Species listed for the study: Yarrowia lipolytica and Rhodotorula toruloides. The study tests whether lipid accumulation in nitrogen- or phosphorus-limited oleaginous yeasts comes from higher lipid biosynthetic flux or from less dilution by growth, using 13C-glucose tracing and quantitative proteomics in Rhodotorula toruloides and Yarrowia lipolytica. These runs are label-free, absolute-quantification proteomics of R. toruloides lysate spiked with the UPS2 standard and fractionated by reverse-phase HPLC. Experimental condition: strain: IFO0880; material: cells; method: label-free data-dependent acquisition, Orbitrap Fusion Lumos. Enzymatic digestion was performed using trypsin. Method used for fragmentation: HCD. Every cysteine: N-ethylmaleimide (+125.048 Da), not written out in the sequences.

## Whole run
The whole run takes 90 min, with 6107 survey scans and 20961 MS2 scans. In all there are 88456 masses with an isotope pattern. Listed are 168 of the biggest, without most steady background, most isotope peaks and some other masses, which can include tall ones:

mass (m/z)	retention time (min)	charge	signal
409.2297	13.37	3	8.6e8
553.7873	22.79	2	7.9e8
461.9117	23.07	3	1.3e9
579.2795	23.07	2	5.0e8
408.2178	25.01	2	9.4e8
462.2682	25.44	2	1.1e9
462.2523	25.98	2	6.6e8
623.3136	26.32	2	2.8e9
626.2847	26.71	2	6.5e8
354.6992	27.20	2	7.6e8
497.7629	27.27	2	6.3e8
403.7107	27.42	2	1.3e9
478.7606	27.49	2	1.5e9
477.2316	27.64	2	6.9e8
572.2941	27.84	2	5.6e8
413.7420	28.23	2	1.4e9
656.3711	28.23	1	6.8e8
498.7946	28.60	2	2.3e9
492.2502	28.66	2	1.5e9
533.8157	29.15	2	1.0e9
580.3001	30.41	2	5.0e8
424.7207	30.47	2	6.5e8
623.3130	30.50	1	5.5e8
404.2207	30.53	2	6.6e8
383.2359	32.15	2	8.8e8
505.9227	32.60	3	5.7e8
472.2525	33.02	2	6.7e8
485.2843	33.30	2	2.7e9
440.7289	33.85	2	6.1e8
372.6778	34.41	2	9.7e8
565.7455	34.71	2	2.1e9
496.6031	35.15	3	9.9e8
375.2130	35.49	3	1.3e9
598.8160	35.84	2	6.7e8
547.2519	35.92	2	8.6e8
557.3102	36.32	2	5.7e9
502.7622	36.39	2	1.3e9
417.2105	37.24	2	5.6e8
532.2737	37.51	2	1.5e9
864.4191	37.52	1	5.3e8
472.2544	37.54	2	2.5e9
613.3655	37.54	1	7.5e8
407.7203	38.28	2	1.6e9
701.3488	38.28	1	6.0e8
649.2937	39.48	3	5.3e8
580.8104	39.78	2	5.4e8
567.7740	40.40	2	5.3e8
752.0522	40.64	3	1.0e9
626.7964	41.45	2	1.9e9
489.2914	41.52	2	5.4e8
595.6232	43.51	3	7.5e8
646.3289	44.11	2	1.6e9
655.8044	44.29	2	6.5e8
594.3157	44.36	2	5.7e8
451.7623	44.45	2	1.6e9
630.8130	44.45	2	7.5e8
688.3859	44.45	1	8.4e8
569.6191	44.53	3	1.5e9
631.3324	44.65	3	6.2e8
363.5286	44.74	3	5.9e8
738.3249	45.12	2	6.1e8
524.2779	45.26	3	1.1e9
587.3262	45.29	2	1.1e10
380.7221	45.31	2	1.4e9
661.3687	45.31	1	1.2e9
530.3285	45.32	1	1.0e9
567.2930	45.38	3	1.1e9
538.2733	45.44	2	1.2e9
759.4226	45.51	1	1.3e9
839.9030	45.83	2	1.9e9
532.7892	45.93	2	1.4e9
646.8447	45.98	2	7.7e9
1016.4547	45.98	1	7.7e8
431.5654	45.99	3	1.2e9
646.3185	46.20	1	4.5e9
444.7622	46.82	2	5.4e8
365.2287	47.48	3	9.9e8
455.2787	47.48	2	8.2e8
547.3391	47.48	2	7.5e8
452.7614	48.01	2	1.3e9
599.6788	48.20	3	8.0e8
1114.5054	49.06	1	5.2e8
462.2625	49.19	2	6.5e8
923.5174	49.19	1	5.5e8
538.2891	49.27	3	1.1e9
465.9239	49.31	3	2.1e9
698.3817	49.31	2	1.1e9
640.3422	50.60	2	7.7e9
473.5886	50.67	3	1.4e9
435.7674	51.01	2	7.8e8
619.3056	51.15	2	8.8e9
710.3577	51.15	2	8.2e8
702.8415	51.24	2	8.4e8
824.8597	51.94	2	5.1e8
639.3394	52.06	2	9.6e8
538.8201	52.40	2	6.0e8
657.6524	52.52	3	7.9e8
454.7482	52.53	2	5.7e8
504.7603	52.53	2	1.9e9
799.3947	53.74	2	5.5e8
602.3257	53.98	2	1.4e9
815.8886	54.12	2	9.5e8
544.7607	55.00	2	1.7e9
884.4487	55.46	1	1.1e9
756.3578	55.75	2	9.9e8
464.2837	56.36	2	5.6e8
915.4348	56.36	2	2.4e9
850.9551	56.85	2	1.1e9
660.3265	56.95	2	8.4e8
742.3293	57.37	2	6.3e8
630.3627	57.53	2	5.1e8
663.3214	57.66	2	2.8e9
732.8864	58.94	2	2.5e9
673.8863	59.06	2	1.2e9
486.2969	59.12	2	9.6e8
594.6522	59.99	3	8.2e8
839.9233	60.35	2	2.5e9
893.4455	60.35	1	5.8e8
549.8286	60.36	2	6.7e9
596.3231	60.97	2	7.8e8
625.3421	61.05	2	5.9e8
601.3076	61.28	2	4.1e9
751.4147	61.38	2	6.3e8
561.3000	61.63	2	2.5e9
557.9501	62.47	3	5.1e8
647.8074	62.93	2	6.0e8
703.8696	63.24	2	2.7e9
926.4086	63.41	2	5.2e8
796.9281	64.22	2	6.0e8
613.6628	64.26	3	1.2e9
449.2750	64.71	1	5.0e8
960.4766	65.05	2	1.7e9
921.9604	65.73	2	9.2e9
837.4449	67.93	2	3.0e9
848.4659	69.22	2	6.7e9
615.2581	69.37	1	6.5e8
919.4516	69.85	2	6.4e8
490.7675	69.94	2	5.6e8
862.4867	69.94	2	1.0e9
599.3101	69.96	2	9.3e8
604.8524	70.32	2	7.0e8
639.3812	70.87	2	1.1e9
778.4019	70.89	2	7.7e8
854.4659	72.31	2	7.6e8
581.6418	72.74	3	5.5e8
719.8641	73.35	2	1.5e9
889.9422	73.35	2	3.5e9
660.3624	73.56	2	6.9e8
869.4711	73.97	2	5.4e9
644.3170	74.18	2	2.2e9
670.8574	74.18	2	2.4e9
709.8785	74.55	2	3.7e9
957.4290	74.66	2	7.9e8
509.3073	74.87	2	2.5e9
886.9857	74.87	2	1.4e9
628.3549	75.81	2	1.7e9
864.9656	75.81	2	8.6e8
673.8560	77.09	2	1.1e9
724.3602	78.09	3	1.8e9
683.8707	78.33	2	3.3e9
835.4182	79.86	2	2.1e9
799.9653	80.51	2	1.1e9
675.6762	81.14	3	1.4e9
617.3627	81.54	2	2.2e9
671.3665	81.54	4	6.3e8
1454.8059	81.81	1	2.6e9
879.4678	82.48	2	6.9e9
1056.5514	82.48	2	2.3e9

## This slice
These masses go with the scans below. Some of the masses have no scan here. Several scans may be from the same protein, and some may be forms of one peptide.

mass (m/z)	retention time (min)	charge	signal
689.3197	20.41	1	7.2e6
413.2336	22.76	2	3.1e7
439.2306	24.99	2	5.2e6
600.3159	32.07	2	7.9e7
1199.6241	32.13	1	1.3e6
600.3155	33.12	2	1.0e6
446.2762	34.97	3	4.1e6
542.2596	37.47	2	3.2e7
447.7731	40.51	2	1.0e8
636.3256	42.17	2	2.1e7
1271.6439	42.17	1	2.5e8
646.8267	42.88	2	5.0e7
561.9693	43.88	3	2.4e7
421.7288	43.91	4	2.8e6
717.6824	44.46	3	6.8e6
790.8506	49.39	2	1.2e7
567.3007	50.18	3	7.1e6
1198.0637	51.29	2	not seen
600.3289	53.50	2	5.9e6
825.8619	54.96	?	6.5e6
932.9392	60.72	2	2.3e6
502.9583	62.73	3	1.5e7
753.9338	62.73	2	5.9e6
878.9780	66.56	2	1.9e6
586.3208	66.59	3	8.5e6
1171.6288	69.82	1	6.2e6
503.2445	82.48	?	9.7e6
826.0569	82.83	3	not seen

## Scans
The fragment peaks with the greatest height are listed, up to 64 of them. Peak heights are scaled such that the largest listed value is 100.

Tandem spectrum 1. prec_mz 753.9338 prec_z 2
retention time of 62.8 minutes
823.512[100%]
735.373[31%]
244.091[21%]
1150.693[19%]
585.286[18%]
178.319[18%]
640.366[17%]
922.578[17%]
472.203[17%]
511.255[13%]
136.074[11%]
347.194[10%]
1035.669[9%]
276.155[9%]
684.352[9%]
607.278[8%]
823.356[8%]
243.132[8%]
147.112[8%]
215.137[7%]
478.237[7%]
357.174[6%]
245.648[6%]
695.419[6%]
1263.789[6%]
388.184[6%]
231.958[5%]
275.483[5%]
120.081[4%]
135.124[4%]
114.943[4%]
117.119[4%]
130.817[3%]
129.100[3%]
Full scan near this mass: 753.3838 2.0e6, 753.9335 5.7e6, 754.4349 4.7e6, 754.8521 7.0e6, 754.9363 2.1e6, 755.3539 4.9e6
Explained peaks: 129.100 (y1-H2O); 147.112 (y1); 244.091 (b2); 357.174 (b3); 472.203 (b4); 585.286 (b5); 684.352 (b6); 823.512 (y8); 922.578 (y9); 1035.669 (y10); 1150.693 (y11); 1263.789 (y12)
Ranking:
* DQLDLVPLARPAAK | fairly confident, 90%
From: CPSF A subunit region-domain containing protein (FGENESH: predicted gene_6.2, A0A0K3CBU2)

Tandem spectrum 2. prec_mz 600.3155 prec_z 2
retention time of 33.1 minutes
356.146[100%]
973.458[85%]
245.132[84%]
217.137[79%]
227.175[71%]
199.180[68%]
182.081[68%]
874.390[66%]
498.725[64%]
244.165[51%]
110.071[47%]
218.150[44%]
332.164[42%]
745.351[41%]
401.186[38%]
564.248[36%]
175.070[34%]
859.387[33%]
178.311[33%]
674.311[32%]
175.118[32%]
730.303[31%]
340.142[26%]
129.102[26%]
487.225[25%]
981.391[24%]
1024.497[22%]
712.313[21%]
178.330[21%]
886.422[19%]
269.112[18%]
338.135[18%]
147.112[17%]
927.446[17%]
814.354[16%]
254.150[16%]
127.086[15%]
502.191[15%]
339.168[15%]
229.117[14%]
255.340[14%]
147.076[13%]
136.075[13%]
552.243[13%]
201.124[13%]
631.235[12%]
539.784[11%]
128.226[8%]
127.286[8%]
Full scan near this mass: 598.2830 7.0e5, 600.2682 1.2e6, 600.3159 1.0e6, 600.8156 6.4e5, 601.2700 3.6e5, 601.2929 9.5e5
Explained peaks: 129.102 (y1-H2O); 147.112 (y1); 199.180 (a2); 227.175 (b2); 244.165 (y2); 674.311 (y7); 745.351 (y8); 874.390 (y9); 973.458 (y10)
Ranking:
* ILVEAGNSGDPK | confident, 99%
From: Proteophosphoglycan ppg4 (FGENESH: predicted gene_12.35, A0A0K3CK00)

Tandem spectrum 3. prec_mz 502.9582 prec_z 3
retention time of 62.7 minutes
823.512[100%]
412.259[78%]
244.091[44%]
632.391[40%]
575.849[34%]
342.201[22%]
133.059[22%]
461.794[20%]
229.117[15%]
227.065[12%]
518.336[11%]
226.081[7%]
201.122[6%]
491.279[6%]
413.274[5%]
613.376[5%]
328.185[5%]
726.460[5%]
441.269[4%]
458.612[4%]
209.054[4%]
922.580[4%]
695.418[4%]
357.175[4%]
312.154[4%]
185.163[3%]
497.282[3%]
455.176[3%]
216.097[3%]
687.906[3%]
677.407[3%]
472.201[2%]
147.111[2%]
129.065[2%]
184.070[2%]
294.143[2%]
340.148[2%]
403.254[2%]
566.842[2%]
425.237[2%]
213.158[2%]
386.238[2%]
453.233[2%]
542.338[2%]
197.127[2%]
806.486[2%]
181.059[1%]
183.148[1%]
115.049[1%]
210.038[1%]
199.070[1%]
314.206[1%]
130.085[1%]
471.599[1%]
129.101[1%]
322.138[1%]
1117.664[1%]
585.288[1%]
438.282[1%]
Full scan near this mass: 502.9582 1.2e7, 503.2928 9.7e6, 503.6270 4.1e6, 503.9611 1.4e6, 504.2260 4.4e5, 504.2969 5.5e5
Same neutral mass as scan 1, in a different charge state and at about the same time. The peaks in common include scan 1's b2, b3, b4, b5, y1, y8 and y9.
Explained peaks: 129.101 (y1-H2O); 130.085 (y1-NH3); 147.111 (y1); 185.163 (int LV-CO); 197.127 (int VP); 201.122 (y2-NH3); 213.158 (int LV); 216.097 (a2); 226.081 (b2-H2O); 227.065 (b2-NH3); 229.117 (int LD); 244.091 (b2); 328.185 (int DLV); 340.148 (b3-NH3); 342.201 (int LDL); 357.175 (b3); 386.238 (y4); 412.259 (y8++); 425.237 (int DLVP); 438.282 (int PLAR); 441.269 (int LDLV); 455.176 (b4-NH3); 461.794 (y9++); 472.201 (b4); 497.282 (prec-NH3+++); 518.336 (y10++); 542.338 (y5); 566.842 (y11-H2O++); 575.849 (y11++); 585.288 (b5); 613.376 (y6); 632.391 (y12++); 687.906 (y13-NH3++); 726.460 (y7); 806.486 (y8-NH3); 823.512 (y8); 922.580 (y9)
Ranking:
* DQLDLVPLARPAAK | confident, 99%
From: CPSF A subunit region-domain containing protein (FGENESH: predicted gene_6.2, A0A0K3CBU2)

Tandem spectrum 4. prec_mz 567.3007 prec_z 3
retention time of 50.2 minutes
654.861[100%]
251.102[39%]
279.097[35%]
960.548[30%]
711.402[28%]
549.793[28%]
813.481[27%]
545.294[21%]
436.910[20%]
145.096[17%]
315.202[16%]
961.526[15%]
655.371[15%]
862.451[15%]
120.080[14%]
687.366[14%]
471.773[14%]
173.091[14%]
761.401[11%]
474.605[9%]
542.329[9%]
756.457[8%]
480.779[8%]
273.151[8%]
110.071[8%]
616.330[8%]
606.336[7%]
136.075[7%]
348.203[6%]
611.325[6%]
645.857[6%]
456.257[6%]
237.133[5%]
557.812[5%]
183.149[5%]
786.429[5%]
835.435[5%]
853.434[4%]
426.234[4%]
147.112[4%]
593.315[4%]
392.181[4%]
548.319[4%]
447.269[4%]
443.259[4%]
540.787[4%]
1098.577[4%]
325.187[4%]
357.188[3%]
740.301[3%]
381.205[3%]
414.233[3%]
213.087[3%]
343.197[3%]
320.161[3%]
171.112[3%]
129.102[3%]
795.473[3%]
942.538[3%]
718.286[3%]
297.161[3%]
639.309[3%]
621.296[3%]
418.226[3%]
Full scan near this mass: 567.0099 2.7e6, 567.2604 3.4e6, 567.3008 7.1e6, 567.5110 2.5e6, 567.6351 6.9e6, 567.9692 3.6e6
Explained peaks: 110.071 (immonium H); 129.102 (y1-H2O); 136.075 (immonium Y); 147.112 (y1); 237.133 (int HV); 251.102 (a2); 279.097 (b2); 297.161 (y5++); 348.203 (int PLH); 357.188 (y3); 381.205 (y7++); 392.181 (b3); 436.910 (y12+++); 447.269 (int PLHV); 456.257 (y4); 474.605 (y13+++); 540.787 (y10-H2O++); 545.294 (b10-H2O++); 548.319 (int PLHVT); 549.793 (y10++); 593.315 (y5); 606.336 (y11++); 645.857 (y12-H2O++); 654.861 (y12++); 711.402 (y13++); 761.401 (y7); 862.451 (y8); 961.526 (y9); 1098.577 (y10)
Ranking:
* DYIPLHVTPAHVGH[Oxidation]K | leaning, 75%
* none of these | doubtful, 25%
From: RHTO0S19e00628g1_1 (RHTO0S_19e00628g, A0A061BF62), if the peptide is right

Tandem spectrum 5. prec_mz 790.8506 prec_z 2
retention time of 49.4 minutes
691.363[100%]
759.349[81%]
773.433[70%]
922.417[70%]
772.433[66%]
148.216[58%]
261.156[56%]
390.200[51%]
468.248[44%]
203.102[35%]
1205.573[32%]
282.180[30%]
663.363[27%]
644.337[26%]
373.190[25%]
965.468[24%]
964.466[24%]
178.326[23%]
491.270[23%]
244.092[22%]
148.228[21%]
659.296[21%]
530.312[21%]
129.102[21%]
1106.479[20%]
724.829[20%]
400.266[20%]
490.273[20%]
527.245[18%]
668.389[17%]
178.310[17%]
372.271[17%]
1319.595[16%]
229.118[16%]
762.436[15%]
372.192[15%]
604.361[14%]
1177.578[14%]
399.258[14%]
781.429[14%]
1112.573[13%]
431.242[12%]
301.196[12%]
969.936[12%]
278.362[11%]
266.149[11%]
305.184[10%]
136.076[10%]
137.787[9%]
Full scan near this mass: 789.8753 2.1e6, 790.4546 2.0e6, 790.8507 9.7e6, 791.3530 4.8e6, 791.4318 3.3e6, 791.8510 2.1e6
Explained peaks: 136.076 (immonium Y); 244.092 (y2-H2O); 527.245 (int PSVNE); 659.296 (y6); 724.829 (b13++); 759.349 (b7); 922.417 (b8); 1106.479 (b10); 1205.573 (b11); 1319.595 (b12)
Ranking:
* REGGPFDYPSVNEN | fairly confident, 85%
* none of these | doubtful, 15%
From: Eukaryotic translation initiation factor 3 subunit D (FGENESH: predicted gene_5.16, A0A0K3CDI2)

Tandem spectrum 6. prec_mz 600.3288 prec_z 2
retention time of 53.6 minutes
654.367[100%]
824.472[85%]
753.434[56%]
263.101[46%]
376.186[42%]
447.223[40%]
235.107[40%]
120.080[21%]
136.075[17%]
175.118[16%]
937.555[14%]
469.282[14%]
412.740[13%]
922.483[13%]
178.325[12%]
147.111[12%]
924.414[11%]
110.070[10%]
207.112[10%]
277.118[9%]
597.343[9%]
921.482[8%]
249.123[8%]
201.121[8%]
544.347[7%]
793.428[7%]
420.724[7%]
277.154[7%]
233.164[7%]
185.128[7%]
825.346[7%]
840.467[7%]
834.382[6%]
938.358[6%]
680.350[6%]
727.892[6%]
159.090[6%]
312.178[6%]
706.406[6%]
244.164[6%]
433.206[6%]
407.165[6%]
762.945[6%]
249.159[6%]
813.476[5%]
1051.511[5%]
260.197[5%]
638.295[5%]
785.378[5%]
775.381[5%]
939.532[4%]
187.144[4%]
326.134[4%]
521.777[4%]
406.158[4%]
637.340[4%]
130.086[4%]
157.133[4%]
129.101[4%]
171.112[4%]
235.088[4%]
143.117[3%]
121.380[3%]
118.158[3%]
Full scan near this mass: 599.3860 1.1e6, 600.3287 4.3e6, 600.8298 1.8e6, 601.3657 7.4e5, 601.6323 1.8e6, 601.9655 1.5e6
Explained peaks: 110.070 (immonium H); 120.080 (immonium F); 143.117 (int AV-CO); 157.133 (int IA-CO); 171.112 (int AV); 175.118 (y1); 185.128 (int IA); 235.107 (a2); 263.101 (b2); 312.178 (y2); 376.186 (b3); 412.740 (y8++); 447.223 (b4); 469.282 (y9++); 597.343 (y5); 637.340 (y6-NH3); 654.367 (y6); 753.434 (y7); 824.472 (y8); 937.555 (y9)
Ranking:
* DFIAVGTAIHR | confident, 99%
From: CPSF A subunit region-domain containing protein (FGENESH: predicted gene_6.2, A0A0K3CBU2)

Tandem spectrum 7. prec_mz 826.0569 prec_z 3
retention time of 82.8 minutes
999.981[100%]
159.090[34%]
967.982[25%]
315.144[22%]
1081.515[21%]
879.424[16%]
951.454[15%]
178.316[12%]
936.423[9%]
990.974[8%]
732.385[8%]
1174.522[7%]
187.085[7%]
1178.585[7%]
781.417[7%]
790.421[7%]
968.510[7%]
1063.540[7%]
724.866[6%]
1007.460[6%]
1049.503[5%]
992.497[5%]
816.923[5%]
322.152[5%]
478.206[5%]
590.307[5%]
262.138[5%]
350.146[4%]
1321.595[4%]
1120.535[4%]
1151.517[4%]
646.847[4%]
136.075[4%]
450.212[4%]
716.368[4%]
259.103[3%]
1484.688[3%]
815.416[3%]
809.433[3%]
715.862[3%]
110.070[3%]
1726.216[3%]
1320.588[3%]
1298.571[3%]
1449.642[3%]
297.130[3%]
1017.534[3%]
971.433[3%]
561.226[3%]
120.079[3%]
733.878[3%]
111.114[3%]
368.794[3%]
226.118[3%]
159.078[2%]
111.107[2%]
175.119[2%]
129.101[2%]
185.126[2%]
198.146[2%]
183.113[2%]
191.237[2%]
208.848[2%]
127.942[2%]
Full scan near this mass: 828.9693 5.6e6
Explained peaks: 110.070 (immonium H); 120.079 (immonium F); 129.101 (y1-H2O); 136.075 (immonium Y); 159.090 (immonium W); 185.126 (int AI); 259.103 (int NSG); 262.138 (y2); 297.130 (b3-H2O); 315.144 (b3); 322.152 (int WY-CO); 350.146 (int WY); 450.212 (a4); 478.206 (b4); 732.385 (y7); 879.424 (y8); 951.454 (y18++); 967.982 (y19-CH4SO++); 990.974 (y19-H2O++); 992.497 (y9); 999.981 (y19++); 1063.540 (y10); 1081.515 (y20++); 1151.517 (b11); 1178.585 (y11); 1298.571 (b12)
Ranking:
* GAWYPPGHGDLFDAIM[Oxidation]NSGLVDK | fairly confident, 90%
From: UTP--glucose-1-phosphate uridylyltransferase (FGENESH: predicted gene_17.195, A0A0K3CVX1)

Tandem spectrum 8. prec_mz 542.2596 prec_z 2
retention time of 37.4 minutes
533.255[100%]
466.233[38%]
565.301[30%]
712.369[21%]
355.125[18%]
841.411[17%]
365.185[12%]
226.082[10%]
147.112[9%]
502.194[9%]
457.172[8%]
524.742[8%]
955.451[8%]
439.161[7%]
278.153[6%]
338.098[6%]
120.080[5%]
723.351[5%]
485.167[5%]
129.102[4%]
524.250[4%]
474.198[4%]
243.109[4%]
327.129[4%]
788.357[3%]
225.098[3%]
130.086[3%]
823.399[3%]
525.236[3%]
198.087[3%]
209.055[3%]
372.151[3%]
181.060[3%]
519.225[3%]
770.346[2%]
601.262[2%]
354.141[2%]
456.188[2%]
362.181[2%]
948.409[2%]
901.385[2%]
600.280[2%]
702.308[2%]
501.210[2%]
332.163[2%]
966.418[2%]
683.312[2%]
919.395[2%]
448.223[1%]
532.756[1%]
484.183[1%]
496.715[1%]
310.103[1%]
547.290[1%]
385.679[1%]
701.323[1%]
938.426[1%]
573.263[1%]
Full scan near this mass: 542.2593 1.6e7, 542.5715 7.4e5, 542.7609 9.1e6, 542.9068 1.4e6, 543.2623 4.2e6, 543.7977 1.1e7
Explained peaks: 120.080 (immonium F); 129.102 (y1-H2O); 130.086 (y1-NH3); 147.112 (y1); 225.098 (b2-H2O); 226.082 (b2-NH3); 243.109 (b2); 278.153 (y2); 354.141 (b3-H2O); 355.125 (b3-NH3); 365.185 (y3); 372.151 (b3); 448.223 (y4-H2O); 466.233 (y4); 501.210 (b4-H2O); 502.194 (b4-NH3); 533.255 (prec-H2O++); 547.290 (y5-H2O); 565.301 (y5); 600.280 (b5-H2O); 601.262 (b5-NH3); 701.323 (b6-H2O); 702.308 (b6-NH3); 712.369 (y6); 788.357 (b7-H2O); 823.399 (y7-H2O); 841.411 (y7); 919.395 (b8-H2O); 938.426 (y8-NH3); 955.451 (y8)
Ranking:
* QNEFVTSMK | confident, 99%
From: CPSF A subunit region-domain containing protein (FGENESH: predicted gene_6.2, A0A0K3CBU2)

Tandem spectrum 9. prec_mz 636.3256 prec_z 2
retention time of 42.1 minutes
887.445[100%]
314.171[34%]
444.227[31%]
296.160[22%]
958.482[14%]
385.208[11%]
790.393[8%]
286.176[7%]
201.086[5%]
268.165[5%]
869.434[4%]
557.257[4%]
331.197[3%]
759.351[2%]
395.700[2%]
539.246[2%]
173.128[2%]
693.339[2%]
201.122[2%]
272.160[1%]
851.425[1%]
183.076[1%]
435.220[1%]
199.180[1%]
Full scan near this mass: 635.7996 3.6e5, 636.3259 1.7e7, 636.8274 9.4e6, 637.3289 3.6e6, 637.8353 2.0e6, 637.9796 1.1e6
Explained peaks: 173.128 (int SL-CO); 183.076 (b2-H2O); 201.086 (b2); 201.122 (int SL); 272.160 (int SLA); 286.176 (a3); 296.160 (b3-H2O); 314.171 (b3); 331.197 (y3); 385.208 (b4); 395.700 (y8++); 435.220 (y9-H2O++); 444.227 (y9++); 557.257 (int PPSSST); 693.339 (y7); 790.393 (y8); 869.434 (y9-H2O); 887.445 (y9); 958.482 (y10)
Ranking:
* [Acetyl]-ASLAPPSSSTPSK | confident, 99%
From: Proteophosphoglycan ppg4 (FGENESH: predicted gene_12.35, A0A0K3CK00)

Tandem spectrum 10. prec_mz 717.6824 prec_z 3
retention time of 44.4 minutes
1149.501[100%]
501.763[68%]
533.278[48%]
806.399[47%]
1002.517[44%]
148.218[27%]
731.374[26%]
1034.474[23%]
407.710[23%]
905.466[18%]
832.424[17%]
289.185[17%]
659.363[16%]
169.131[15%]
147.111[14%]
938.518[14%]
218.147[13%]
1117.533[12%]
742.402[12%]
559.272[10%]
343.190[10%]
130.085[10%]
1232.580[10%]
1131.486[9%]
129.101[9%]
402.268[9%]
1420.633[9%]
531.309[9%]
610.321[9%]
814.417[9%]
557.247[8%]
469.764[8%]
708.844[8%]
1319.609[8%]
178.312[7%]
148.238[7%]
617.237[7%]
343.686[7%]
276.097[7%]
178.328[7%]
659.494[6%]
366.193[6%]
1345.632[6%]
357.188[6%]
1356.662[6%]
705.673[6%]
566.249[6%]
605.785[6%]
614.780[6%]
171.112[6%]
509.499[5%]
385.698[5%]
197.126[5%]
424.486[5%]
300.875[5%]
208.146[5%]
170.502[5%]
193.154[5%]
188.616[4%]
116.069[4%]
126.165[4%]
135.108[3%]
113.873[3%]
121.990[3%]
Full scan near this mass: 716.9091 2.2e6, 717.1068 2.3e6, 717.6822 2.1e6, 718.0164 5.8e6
Explained peaks: 129.101 (y1-H2O); 130.085 (y1-NH3); 147.111 (y1); 169.131 (int PV-CO); 197.126 (int PV); 218.147 (y2); 276.097 (int M[Oxidation]Q); 289.185 (y3); 357.188 (b6-H2O++); 366.193 (b6++); 402.268 (y4); 407.710 (b7-H2O++); 469.764 (y9-CH4SO++); 501.763 (y9++); 531.309 (y5); 533.278 (b4); 559.272 (y10++); 566.249 (b10-H2O++); 614.780 (b11-H2O++); 617.237 (int PTTSDD); 659.363 (y6); 731.374 (b6); 742.402 (y7-CH4SO); 806.399 (y7); 814.417 (b7-H2O); 832.424 (b7); 905.466 (y8); 938.518 (y9-CH4SO); 1002.517 (y9); 1034.474 (b9); 1117.533 (y10); 1131.486 (b10-H2O); 1149.501 (b10); 1232.580 (y11); 1319.609 (y12); 1345.632 (b12); 1420.633 (y13)
Ranking:
* VRYNPTTSDDPVM[Oxidation]QELAAK | confident, 99%
From: Eukaryotic translation initiation factor 3 subunit D (FGENESH: predicted gene_5.16, A0A0K3CDI2)

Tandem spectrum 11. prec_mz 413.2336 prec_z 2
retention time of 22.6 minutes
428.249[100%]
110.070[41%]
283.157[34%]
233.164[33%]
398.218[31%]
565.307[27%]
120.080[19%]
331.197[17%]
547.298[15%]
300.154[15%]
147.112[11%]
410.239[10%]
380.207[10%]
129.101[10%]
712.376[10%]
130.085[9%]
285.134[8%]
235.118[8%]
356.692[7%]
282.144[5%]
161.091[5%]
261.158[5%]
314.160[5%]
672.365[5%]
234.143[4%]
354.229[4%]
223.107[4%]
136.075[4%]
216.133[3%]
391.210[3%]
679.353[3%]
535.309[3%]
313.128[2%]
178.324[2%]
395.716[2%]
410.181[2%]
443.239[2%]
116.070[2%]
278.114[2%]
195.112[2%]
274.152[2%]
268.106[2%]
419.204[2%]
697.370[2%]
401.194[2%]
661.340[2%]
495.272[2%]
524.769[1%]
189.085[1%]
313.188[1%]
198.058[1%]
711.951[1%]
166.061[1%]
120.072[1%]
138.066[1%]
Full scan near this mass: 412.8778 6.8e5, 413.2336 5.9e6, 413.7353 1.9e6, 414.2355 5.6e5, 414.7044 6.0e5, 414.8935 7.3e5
Explained peaks: 110.070 (immonium H); 120.080 (immonium F); 129.101 (y1-H2O); 130.085 (y1-NH3); 147.112 (y1); 195.112 (int PP); 216.133 (y2-H2O); 233.164 (a2); 234.143 (y2); 235.118 (int HP); 261.158 (b2); 274.152 (y5-H2O++); 282.144 (int PPS); 283.157 (y5++); 285.134 (int FH); 313.188 (y3-H2O); 331.197 (y3); 356.692 (y6++); 380.207 (b3-H2O); 398.218 (b3); 410.239 (y4-H2O); 419.204 (int HPPS); 428.249 (y4); 495.272 (b4); 547.298 (y5-H2O); 565.307 (y5); 661.340 (b6-H2O); 679.353 (b6); 712.376 (y6)
Ranking:
* LFHPPSK | confident, 99%
From: U6 snRNA-associated Sm-like protein LSm1 (LSM1, A0A2T0AH12)

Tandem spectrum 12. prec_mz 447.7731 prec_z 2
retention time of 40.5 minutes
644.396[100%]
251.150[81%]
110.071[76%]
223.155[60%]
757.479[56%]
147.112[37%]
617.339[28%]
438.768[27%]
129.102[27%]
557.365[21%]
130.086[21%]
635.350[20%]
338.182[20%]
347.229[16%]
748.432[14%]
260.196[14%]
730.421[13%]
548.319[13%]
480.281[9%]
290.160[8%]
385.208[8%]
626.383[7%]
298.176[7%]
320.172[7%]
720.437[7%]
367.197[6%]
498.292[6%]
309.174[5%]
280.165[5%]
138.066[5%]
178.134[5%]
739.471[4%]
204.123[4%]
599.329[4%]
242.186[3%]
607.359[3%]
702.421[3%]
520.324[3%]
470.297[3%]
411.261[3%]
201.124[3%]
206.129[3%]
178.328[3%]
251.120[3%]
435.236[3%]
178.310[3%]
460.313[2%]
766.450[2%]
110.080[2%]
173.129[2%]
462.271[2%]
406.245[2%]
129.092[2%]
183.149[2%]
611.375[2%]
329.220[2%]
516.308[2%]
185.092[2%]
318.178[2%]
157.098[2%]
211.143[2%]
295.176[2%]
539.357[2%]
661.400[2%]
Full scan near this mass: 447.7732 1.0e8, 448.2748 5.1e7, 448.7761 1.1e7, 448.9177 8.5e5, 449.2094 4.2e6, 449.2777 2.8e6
Explained peaks: 110.071 (immonium H); 129.102 (y1-H2O); 130.086 (y1-NH3); 147.112 (y1); 157.098 (int SP-CO); 173.129 (int LS-CO); 183.149 (int PL-CO); 185.092 (int SP); 201.124 (int LS); 211.143 (int PL); 223.155 (a2); 242.186 (y2-H2O); 251.150 (b2); 260.196 (y2); 280.165 (int LSP-H2O); 298.176 (int LSP); 309.174 (b6-H2O++); 318.178 (b6++); 320.172 (b3-H2O); 329.220 (y3-H2O); 338.182 (b3); 347.229 (y3); 385.208 (int SPLS); 411.261 (int LSPL); 435.236 (b4); 438.768 (prec-H2O++); 460.313 (y4); 520.324 (a5); 539.357 (y5-H2O); 548.319 (b5); 557.365 (y5); 607.359 (a6); 617.339 (b6-H2O); 626.383 (y6-H2O); 635.350 (b6); 644.396 (y6); 720.437 (a7); 730.421 (b7-H2O); 739.471 (y7-H2O); 748.432 (b7); 757.479 (y7)
Ranking:
* HLSPLSLK | confident, 99%
From: Proteophosphoglycan ppg4 (FGENESH: predicted gene_12.35, A0A0K3CK00)

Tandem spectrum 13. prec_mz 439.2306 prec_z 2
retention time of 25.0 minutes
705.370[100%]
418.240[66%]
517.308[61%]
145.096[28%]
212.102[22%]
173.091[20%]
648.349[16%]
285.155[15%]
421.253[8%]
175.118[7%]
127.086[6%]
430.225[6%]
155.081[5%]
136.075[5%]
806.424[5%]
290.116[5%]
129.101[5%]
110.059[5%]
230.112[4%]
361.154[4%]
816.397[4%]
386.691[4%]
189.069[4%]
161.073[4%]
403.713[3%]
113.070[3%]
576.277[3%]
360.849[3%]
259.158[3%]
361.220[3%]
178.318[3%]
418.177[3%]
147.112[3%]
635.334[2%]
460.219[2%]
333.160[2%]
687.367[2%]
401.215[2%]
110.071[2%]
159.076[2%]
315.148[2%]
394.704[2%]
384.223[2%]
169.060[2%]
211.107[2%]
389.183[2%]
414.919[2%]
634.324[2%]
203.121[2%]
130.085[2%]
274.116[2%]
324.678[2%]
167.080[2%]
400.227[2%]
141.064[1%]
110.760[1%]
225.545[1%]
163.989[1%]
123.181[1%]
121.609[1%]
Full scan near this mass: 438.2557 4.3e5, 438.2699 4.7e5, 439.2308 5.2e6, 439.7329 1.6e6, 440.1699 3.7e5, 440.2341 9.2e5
Explained peaks: 141.064 (int TG-H2O); 145.096 (a2); 155.081 (b2-H2O); 159.076 (int TG); 161.073 (int GM-CO); 173.091 (b2); 175.118 (y1); 189.069 (int GM); 212.102 (b3-H2O); 230.112 (b3); 259.158 (y5++); 290.116 (int TGM); 324.678 (y6++); 333.160 (a4); 361.154 (b4); 361.220 (y3); 389.183 (int TGMV); 394.704 (y8-H2O++); 400.227 (y4-H2O); 401.215 (y4-NH3); 403.713 (y8++); 418.240 (y4); 430.225 (prec-H2O++); 460.219 (b5); 517.308 (y5); 648.349 (y6); 687.367 (y7-H2O); 705.370 (y7); 806.424 (y8)
Ranking:
* ATGMVGSVR | confident, 99%
From: Proteophosphoglycan ppg4 (FGENESH: predicted gene_12.35, A0A0K3CK00)

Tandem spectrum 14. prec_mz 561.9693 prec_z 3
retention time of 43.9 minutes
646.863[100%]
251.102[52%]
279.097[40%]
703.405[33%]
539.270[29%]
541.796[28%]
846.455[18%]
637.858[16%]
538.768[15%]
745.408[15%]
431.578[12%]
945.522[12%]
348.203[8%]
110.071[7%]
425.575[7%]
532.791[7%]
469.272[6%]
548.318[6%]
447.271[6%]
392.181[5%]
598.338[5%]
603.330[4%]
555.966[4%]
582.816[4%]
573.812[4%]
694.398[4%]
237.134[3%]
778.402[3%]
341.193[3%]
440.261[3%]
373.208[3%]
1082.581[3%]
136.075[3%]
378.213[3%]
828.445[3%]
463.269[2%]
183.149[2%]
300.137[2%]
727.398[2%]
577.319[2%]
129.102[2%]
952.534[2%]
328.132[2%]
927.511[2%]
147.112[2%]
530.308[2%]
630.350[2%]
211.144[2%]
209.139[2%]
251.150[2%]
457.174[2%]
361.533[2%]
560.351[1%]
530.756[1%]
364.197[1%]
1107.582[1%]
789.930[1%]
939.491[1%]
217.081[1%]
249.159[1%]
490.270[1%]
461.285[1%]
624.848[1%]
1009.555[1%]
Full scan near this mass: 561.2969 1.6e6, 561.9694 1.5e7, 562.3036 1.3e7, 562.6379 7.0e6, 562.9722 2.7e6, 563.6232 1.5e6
Explained peaks: 110.071 (immonium H); 129.102 (y1-H2O); 136.075 (immonium Y); 147.112 (y1); 183.149 (int IP-CO); 209.139 (int HV-CO); 211.144 (int IP); 237.134 (int HV); 251.102 (a2); 251.150 (int LH); 279.097 (b2); 341.193 (y3); 348.203 (int PLH); 373.208 (y7++); 392.181 (b3); 431.578 (y12+++); 440.261 (y4); 447.271 (int PLHV); 461.285 (int IPLH); 469.272 (y13+++); 532.791 (y10-H2O++); 541.796 (y10++); 548.318 (int PLHVT); 555.966 (prec-H2O+++); 577.319 (y5); 598.338 (y11++); 637.858 (y12-H2O++); 646.863 (y12++); 694.398 (y13-H2O++); 703.405 (y13++); 745.408 (y7); 828.445 (y8-H2O); 846.455 (y8); 927.511 (y9-H2O); 939.491 (b8); 945.522 (y9); 1082.581 (y10); 1107.582 (b10)
Ranking:
* DYIPLHVTPAHVGHK | confident, 99%
From: RHTO0S19e00628g1_1 (RHTO0S_19e00628g, A0A061BF62)

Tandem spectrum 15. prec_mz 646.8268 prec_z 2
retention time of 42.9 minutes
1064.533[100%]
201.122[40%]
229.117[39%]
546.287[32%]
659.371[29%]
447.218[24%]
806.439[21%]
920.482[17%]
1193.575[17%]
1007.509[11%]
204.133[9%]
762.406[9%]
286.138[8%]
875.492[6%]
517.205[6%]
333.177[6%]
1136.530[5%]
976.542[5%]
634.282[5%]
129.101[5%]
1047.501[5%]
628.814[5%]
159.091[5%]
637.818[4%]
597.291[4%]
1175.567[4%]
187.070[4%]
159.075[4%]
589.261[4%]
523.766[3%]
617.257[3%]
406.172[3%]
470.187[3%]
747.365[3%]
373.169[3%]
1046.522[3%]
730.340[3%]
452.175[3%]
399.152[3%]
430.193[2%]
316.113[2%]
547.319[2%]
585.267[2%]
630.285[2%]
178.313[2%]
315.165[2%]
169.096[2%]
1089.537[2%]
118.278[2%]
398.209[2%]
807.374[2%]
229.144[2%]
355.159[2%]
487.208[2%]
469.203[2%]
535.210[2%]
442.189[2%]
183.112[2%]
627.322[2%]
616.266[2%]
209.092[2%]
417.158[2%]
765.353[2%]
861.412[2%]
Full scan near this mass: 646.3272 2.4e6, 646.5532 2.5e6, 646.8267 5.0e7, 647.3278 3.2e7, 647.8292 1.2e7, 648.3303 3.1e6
Explained peaks: 129.101 (y1-H2O); 159.075 (int EG-CO); 187.070 (int EG); 201.122 (a2); 204.133 (y2); 229.117 (b2); 286.138 (b3); 315.165 (y3-H2O); 333.177 (y3); 355.159 (b4-H2O); 373.169 (b4); 406.172 (int GSNF); 430.193 (y4-NH3); 447.218 (y4); 469.203 (b5-H2O); 470.187 (b5-NH3); 487.208 (b5); 523.766 (y10-H2O++); 546.287 (y5); 597.291 (y11++); 616.266 (b6-H2O); 617.257 (b6-NH3); 634.282 (b6); 637.818 (prec-H2O++); 659.371 (y6); 730.340 (b7-NH3); 747.365 (b7); 806.439 (y7); 920.482 (y8); 1007.509 (y9); 1046.522 (y10-H2O); 1047.501 (y10-NH3); 1064.533 (y10); 1175.567 (y11-H2O); 1193.575 (y11)
Ranking:
* VEGSNFIVNEGK | confident, 99%
From: CPSF A subunit region-domain containing protein (FGENESH: predicted gene_6.2, A0A0K3CBU2)

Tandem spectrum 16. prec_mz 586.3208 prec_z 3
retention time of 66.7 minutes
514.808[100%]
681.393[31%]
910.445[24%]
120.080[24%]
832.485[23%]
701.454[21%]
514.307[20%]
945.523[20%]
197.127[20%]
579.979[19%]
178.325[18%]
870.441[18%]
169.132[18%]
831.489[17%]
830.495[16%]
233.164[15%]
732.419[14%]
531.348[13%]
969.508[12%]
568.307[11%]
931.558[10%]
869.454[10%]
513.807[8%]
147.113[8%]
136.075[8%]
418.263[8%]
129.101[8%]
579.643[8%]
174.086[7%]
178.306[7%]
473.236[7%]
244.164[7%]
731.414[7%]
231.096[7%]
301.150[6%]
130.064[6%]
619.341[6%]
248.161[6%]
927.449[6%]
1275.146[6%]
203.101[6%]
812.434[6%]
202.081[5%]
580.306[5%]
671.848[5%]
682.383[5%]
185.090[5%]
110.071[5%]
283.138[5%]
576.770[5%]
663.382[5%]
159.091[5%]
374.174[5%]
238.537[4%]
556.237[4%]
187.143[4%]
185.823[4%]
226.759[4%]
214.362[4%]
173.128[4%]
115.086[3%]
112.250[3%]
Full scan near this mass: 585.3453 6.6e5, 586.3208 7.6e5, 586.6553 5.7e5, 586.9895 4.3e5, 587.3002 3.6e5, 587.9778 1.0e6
Explained peaks: 129.101 (y1-H2O); 147.113 (y1); 248.161 (y2); 418.263 (y4); 531.348 (y5); 568.307 (b6); 663.382 (b7-H2O); 681.393 (b7); 701.454 (y7); 812.434 (b8); 830.495 (y8); 927.449 (b9); 945.523 (y9)
Ranking:
* KPSTPGLMDEGLLAVTK | confident, 99%
From: EamA domain-containing protein (FGENESH: predicted gene_3.184, A0A0K3CB62)

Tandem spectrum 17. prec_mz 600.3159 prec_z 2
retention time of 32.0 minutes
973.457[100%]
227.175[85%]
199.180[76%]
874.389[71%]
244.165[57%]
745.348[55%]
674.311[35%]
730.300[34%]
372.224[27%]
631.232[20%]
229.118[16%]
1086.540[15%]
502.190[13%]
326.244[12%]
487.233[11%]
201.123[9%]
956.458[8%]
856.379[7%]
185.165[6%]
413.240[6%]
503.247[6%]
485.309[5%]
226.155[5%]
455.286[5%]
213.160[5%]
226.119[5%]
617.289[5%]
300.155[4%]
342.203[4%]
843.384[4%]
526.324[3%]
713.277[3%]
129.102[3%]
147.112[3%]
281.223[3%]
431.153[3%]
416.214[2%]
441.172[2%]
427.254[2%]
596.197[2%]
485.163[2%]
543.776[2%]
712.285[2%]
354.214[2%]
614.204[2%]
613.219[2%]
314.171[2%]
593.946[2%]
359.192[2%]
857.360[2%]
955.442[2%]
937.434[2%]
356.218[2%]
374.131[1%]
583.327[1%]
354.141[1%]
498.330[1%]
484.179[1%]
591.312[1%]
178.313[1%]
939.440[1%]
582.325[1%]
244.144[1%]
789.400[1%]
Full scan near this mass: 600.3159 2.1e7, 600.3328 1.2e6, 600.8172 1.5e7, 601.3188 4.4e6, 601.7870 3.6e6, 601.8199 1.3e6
Same precursor as scan 2. The peaks in common include that scan's b2, y1, y2, y7, y8, y9 and y10.
Explained peaks: 129.102 (y1-H2O); 147.112 (y1); 185.165 (int LV-CO); 199.180 (a2); 201.123 (int VE-CO); 213.160 (int LV); 226.155 (y2-H2O); 227.175 (b2); 229.118 (int VE); 244.165 (y2); 300.155 (int VEA); 326.244 (b3); 342.203 (int LVE); 359.192 (y3); 374.131 (int NSGD); 413.240 (int LVEA); 416.214 (y4); 455.286 (b4); 487.233 (y10++); 498.330 (a5); 503.247 (y5); 526.324 (b5); 543.776 (y11++); 591.312 (prec-H2O++); 617.289 (y6); 674.311 (y7); 745.348 (y8); 856.379 (y9-H2O); 857.360 (y9-NH3); 874.389 (y9); 939.440 (b10-NH3); 955.442 (y10-H2O); 973.457 (y10); 1086.540 (y11)
Ranking:
* ILVEAGNSGDPK | confident, 99%
From: Proteophosphoglycan ppg4 (FGENESH: predicted gene_12.35, A0A0K3CK00)

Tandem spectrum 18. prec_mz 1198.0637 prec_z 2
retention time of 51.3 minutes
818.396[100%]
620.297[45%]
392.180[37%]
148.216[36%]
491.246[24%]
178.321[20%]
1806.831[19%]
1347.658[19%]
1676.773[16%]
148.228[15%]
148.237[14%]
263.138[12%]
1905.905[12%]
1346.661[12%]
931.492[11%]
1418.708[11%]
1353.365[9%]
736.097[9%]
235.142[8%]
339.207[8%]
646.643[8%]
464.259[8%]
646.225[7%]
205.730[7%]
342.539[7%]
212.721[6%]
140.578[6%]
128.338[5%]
Explained peaks: 235.142 (a2); 263.138 (b2); 392.180 (b3); 491.246 (b4); 620.297 (y6); 818.396 (y8); 931.492 (y9); 1346.661 (y13); 1347.658 (y13 isotope); 1676.773 (y17)
Ranking:
* VYEVVEN[Deamidated]GSAGEQTLPTPSSSSR | fairly confident, 90%
From: CPSF A subunit region-domain containing protein (FGENESH: predicted gene_6.2, A0A0K3CBU2)

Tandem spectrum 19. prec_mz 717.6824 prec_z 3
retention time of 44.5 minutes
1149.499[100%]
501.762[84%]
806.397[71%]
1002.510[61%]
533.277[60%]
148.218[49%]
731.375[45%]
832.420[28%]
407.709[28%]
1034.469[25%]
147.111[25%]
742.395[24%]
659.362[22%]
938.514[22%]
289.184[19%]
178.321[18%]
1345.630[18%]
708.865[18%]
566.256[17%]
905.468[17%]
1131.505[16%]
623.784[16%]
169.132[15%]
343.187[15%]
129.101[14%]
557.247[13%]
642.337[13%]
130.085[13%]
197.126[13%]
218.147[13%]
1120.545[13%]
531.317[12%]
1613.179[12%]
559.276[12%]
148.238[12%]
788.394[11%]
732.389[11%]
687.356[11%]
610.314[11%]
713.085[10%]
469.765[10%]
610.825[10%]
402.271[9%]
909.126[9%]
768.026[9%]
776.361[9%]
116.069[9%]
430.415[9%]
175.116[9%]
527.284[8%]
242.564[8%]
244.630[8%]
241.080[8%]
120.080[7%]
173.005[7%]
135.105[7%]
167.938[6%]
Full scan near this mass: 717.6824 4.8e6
Same precursor as scan 10 and at about the same time. The peaks in common include scan 10's y4, y5, y6, y7, y8, y9, y9++ and y10++.
Explained peaks: 120.080 (b2-NH3++); 129.101 (y1-H2O); 130.085 (y1-NH3); 147.111 (y1); 169.132 (int PV-CO); 197.126 (int PV); 218.147 (y2); 289.184 (y3); 402.271 (y4); 407.709 (b7-H2O++); 469.765 (y9-CH4SO++); 501.762 (y9++); 531.317 (y5); 533.277 (b4); 559.276 (y10++); 566.256 (b10-H2O++); 623.784 (b11++); 642.337 (y6-NH3); 659.362 (y6); 731.375 (b6); 742.395 (y7-CH4SO); 788.394 (y7-H2O); 806.397 (y7); 832.420 (b7); 905.468 (y8); 938.514 (y9-CH4SO); 1002.510 (y9); 1034.469 (b9); 1131.505 (b10-H2O); 1149.499 (b10); 1345.630 (b12)
Ranking:
* VRYNPTTSDDPVM[Oxidation]QELAAK | confident, 99%
From: Eukaryotic translation initiation factor 3 subunit D (FGENESH: predicted gene_5.16, A0A0K3CDI2)

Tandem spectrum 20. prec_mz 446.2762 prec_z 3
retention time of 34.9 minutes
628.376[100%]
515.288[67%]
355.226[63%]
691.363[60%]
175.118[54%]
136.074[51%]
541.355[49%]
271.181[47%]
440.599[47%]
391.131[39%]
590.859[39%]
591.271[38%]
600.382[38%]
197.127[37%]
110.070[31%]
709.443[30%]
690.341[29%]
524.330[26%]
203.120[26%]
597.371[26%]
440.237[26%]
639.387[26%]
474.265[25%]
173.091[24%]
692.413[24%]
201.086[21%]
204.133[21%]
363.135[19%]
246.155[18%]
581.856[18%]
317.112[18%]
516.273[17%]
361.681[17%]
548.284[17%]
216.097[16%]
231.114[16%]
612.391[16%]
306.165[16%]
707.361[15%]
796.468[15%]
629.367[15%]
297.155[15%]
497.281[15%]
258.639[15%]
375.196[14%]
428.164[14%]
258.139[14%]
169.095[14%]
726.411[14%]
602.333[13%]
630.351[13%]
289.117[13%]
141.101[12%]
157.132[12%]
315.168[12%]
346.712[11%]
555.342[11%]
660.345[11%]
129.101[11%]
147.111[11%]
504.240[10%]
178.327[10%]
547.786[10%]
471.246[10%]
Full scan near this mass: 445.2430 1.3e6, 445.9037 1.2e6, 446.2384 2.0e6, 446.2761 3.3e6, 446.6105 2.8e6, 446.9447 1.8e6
Explained peaks: 175.118 (y1); 271.181 (y4++); 346.712 (y6-NH3++); 355.226 (y6++); 440.599 (prec-NH3+++); 497.281 (b5-H2O); 515.288 (b5); 524.330 (y4-NH3); 541.355 (y4); 555.342 (y10++); 581.856 (b11++); 590.859 (y11++); 600.382 (a6); 612.391 (y5); 628.376 (b6); 692.413 (y6-NH3); 709.443 (y6); 796.468 (b8)
Ranking:
* RALSSLPAPIRR | doubtful, 35%
* RAISSLPAPLRR | doubtful, 30%
* RAISSLPAPIRR | doubtful, 30%
Mass alone cannot separate the I and L versions.
From: Glutaredoxin domain containing protein (Rt10032_c24g6718, A0A511KQQ4)
Probably mixed in: QLGPHIVSEEAR (3+), giving 246.155 (y2); 375.196 (y3); 504.240 (y4); 591.271 (y5); 690.341 (y6)

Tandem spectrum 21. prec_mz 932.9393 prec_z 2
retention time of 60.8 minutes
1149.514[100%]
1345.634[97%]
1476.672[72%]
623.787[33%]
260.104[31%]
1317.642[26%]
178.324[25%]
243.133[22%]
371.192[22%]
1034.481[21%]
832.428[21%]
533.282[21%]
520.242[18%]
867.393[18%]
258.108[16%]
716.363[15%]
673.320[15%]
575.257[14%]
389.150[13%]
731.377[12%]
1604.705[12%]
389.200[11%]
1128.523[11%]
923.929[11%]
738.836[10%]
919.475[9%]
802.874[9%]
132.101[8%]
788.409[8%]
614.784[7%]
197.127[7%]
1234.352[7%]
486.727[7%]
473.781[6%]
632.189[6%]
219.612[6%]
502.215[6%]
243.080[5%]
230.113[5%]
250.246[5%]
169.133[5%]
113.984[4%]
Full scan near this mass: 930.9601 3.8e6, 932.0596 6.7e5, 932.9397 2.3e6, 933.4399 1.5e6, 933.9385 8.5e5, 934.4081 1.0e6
Against scan 10, the neutral mass is about 286.16 Da lighter. Shared peaks include scan 10's b4, b6, b7, b9, b10 and b12. Moved by the same mass: scan 10's y7 to 520.242 (y4 here), y9 to 716.363 (y6 here).
Explained peaks: 132.101 (y1); 169.133 (int PV-CO); 197.127 (int PV); 230.113 (int QE-CO); 243.133 (y2-H2O); 258.108 (int QE); 260.104 (int MQ); 371.192 (y3-H2O); 389.150 (int MQE); 389.200 (y3); 502.215 (int PTTSD); 520.242 (y4); 533.282 (b4); 575.257 (b10++); 614.784 (b11-H2O++); 623.787 (b11++); 673.320 (b12++); 716.363 (y6); 731.377 (b6); 738.836 (b13++); 802.874 (b14++); 832.428 (b7); 867.393 (b15++); 923.929 (prec-H2O++); 1034.481 (b9); 1149.514 (b10); 1317.642 (a12); 1345.634 (b12); 1476.672 (b13)
Ranking:
* VRYNPTTSDDPVMQEL | confident, 99%
From: Eukaryotic translation initiation factor 3 subunit D (FGENESH: predicted gene_5.16, A0A0K3CDI2)

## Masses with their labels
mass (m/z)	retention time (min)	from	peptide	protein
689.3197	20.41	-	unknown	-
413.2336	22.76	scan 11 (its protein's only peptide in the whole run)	LFHPPSK	LSM1 (rests on one peptide)
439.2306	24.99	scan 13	ATGMVGSVR	Proteophosphoglycan ppg4 (A0A0K3CK00)
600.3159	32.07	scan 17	ILVEAGNSGDPK	Proteophosphoglycan ppg4 (A0A0K3CK00)
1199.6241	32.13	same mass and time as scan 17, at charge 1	ILVEAGNSGDPK	Proteophosphoglycan ppg4 (A0A0K3CK00)
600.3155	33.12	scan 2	ILVEAGNSGDPK	Proteophosphoglycan ppg4 (A0A0K3CK00)
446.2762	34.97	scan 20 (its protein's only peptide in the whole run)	RALSSLPAPIRR (I or L uncertain)	Glutaredoxin domain containing protein (A0A511KQQ4) (rests on one peptide)
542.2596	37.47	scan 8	QNEFVTSMK	CPSF A subunit region-domain containing protein (A0A0K3CBU2)
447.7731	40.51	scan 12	HLSPLSLK	Proteophosphoglycan ppg4 (A0A0K3CK00)
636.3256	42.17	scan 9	[Acetyl]-ASLAPPSSSTPSK	Proteophosphoglycan ppg4 (A0A0K3CK00)
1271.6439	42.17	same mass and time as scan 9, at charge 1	[Acetyl]-ASLAPPSSSTPSK	Proteophosphoglycan ppg4 (A0A0K3CK00)
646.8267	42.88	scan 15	VEGSNFIVNEGK	CPSF A subunit region-domain containing protein (A0A0K3CBU2)
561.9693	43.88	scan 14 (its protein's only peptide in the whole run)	DYIPLHVTPAHVGHK	RHTO0S19e00628g1_1 (A0A061BF62) (rests on one peptide)
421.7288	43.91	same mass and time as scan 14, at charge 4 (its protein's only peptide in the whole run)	DYIPLHVTPAHVGHK	RHTO0S19e00628g1_1 (A0A061BF62) (rests on one peptide)
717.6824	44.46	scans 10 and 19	VRYNPTTSDDPVM[Oxidation]QELAAK	Eukaryotic translation initiation factor 3 subunit D (A0A0K3CDI2)
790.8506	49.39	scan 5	REGGPFDYPSVNEN	Eukaryotic translation initiation factor 3 subunit D (A0A0K3CDI2)
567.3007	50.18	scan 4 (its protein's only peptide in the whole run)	DYIPLHVTPAHVGH[Oxidation]K (uncertain)	RHTO0S19e00628g1_1 (A0A061BF62), if the peptide is right (rests on one peptide)
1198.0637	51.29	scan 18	VYEVVEN[Deamidated]GSAGEQTLPTPSSSSR	CPSF A subunit region-domain containing protein (A0A0K3CBU2)
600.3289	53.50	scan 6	DFIAVGTAIHR	CPSF A subunit region-domain containing protein (A0A0K3CBU2)
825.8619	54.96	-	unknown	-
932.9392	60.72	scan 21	VRYNPTTSDDPVMQEL	Eukaryotic translation initiation factor 3 subunit D (A0A0K3CDI2)
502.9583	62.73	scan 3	DQLDLVPLARPAAK	CPSF A subunit region-domain containing protein (A0A0K3CBU2)
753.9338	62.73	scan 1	DQLDLVPLARPAAK	CPSF A subunit region-domain containing protein (A0A0K3CBU2)
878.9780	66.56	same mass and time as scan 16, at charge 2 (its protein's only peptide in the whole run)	KPSTPGLMDEGLLAVTK	EamA domain-containing protein (A0A0K3CB62) (rests on one peptide)
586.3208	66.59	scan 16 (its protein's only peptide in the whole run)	KPSTPGLMDEGLLAVTK	EamA domain-containing protein (A0A0K3CB62) (rests on one peptide)
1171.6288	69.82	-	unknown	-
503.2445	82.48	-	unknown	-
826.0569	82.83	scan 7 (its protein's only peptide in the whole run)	GAWYPPGHGDLFDAIM[Oxidation]NSGLVDK	UTP--glucose-1-phosphate uridylyltransferase (A0A0K3CVX1) (rests on one peptide)

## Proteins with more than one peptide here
- Scans 1, 3, 6, 8, 15 and 18: 5 peptides of CPSF A subunit region-domain containing protein (FGENESH: predicted gene_6.2, A0A0K3CBU2). These scans cover residues 51-73, 855-868, 1251-1259, 1274-1284 and 1411-1422 of its 1587 residues.
- Scans 2, 9, 12, 13 and 17: 4 peptides of Proteophosphoglycan ppg4 (FGENESH: predicted gene_12.35, A0A0K3CK00). These scans cover residues 2-14, 56-64, 84-91 and 185-196 of its 449 residues.
- Scans 5, 10, 19 and 21: 3 peptides of Eukaryotic translation initiation factor 3 subunit D (FGENESH: predicted gene_5.16, A0A0K3CDI2). These scans cover residues 267-285 and 326-339 of its 605 residues.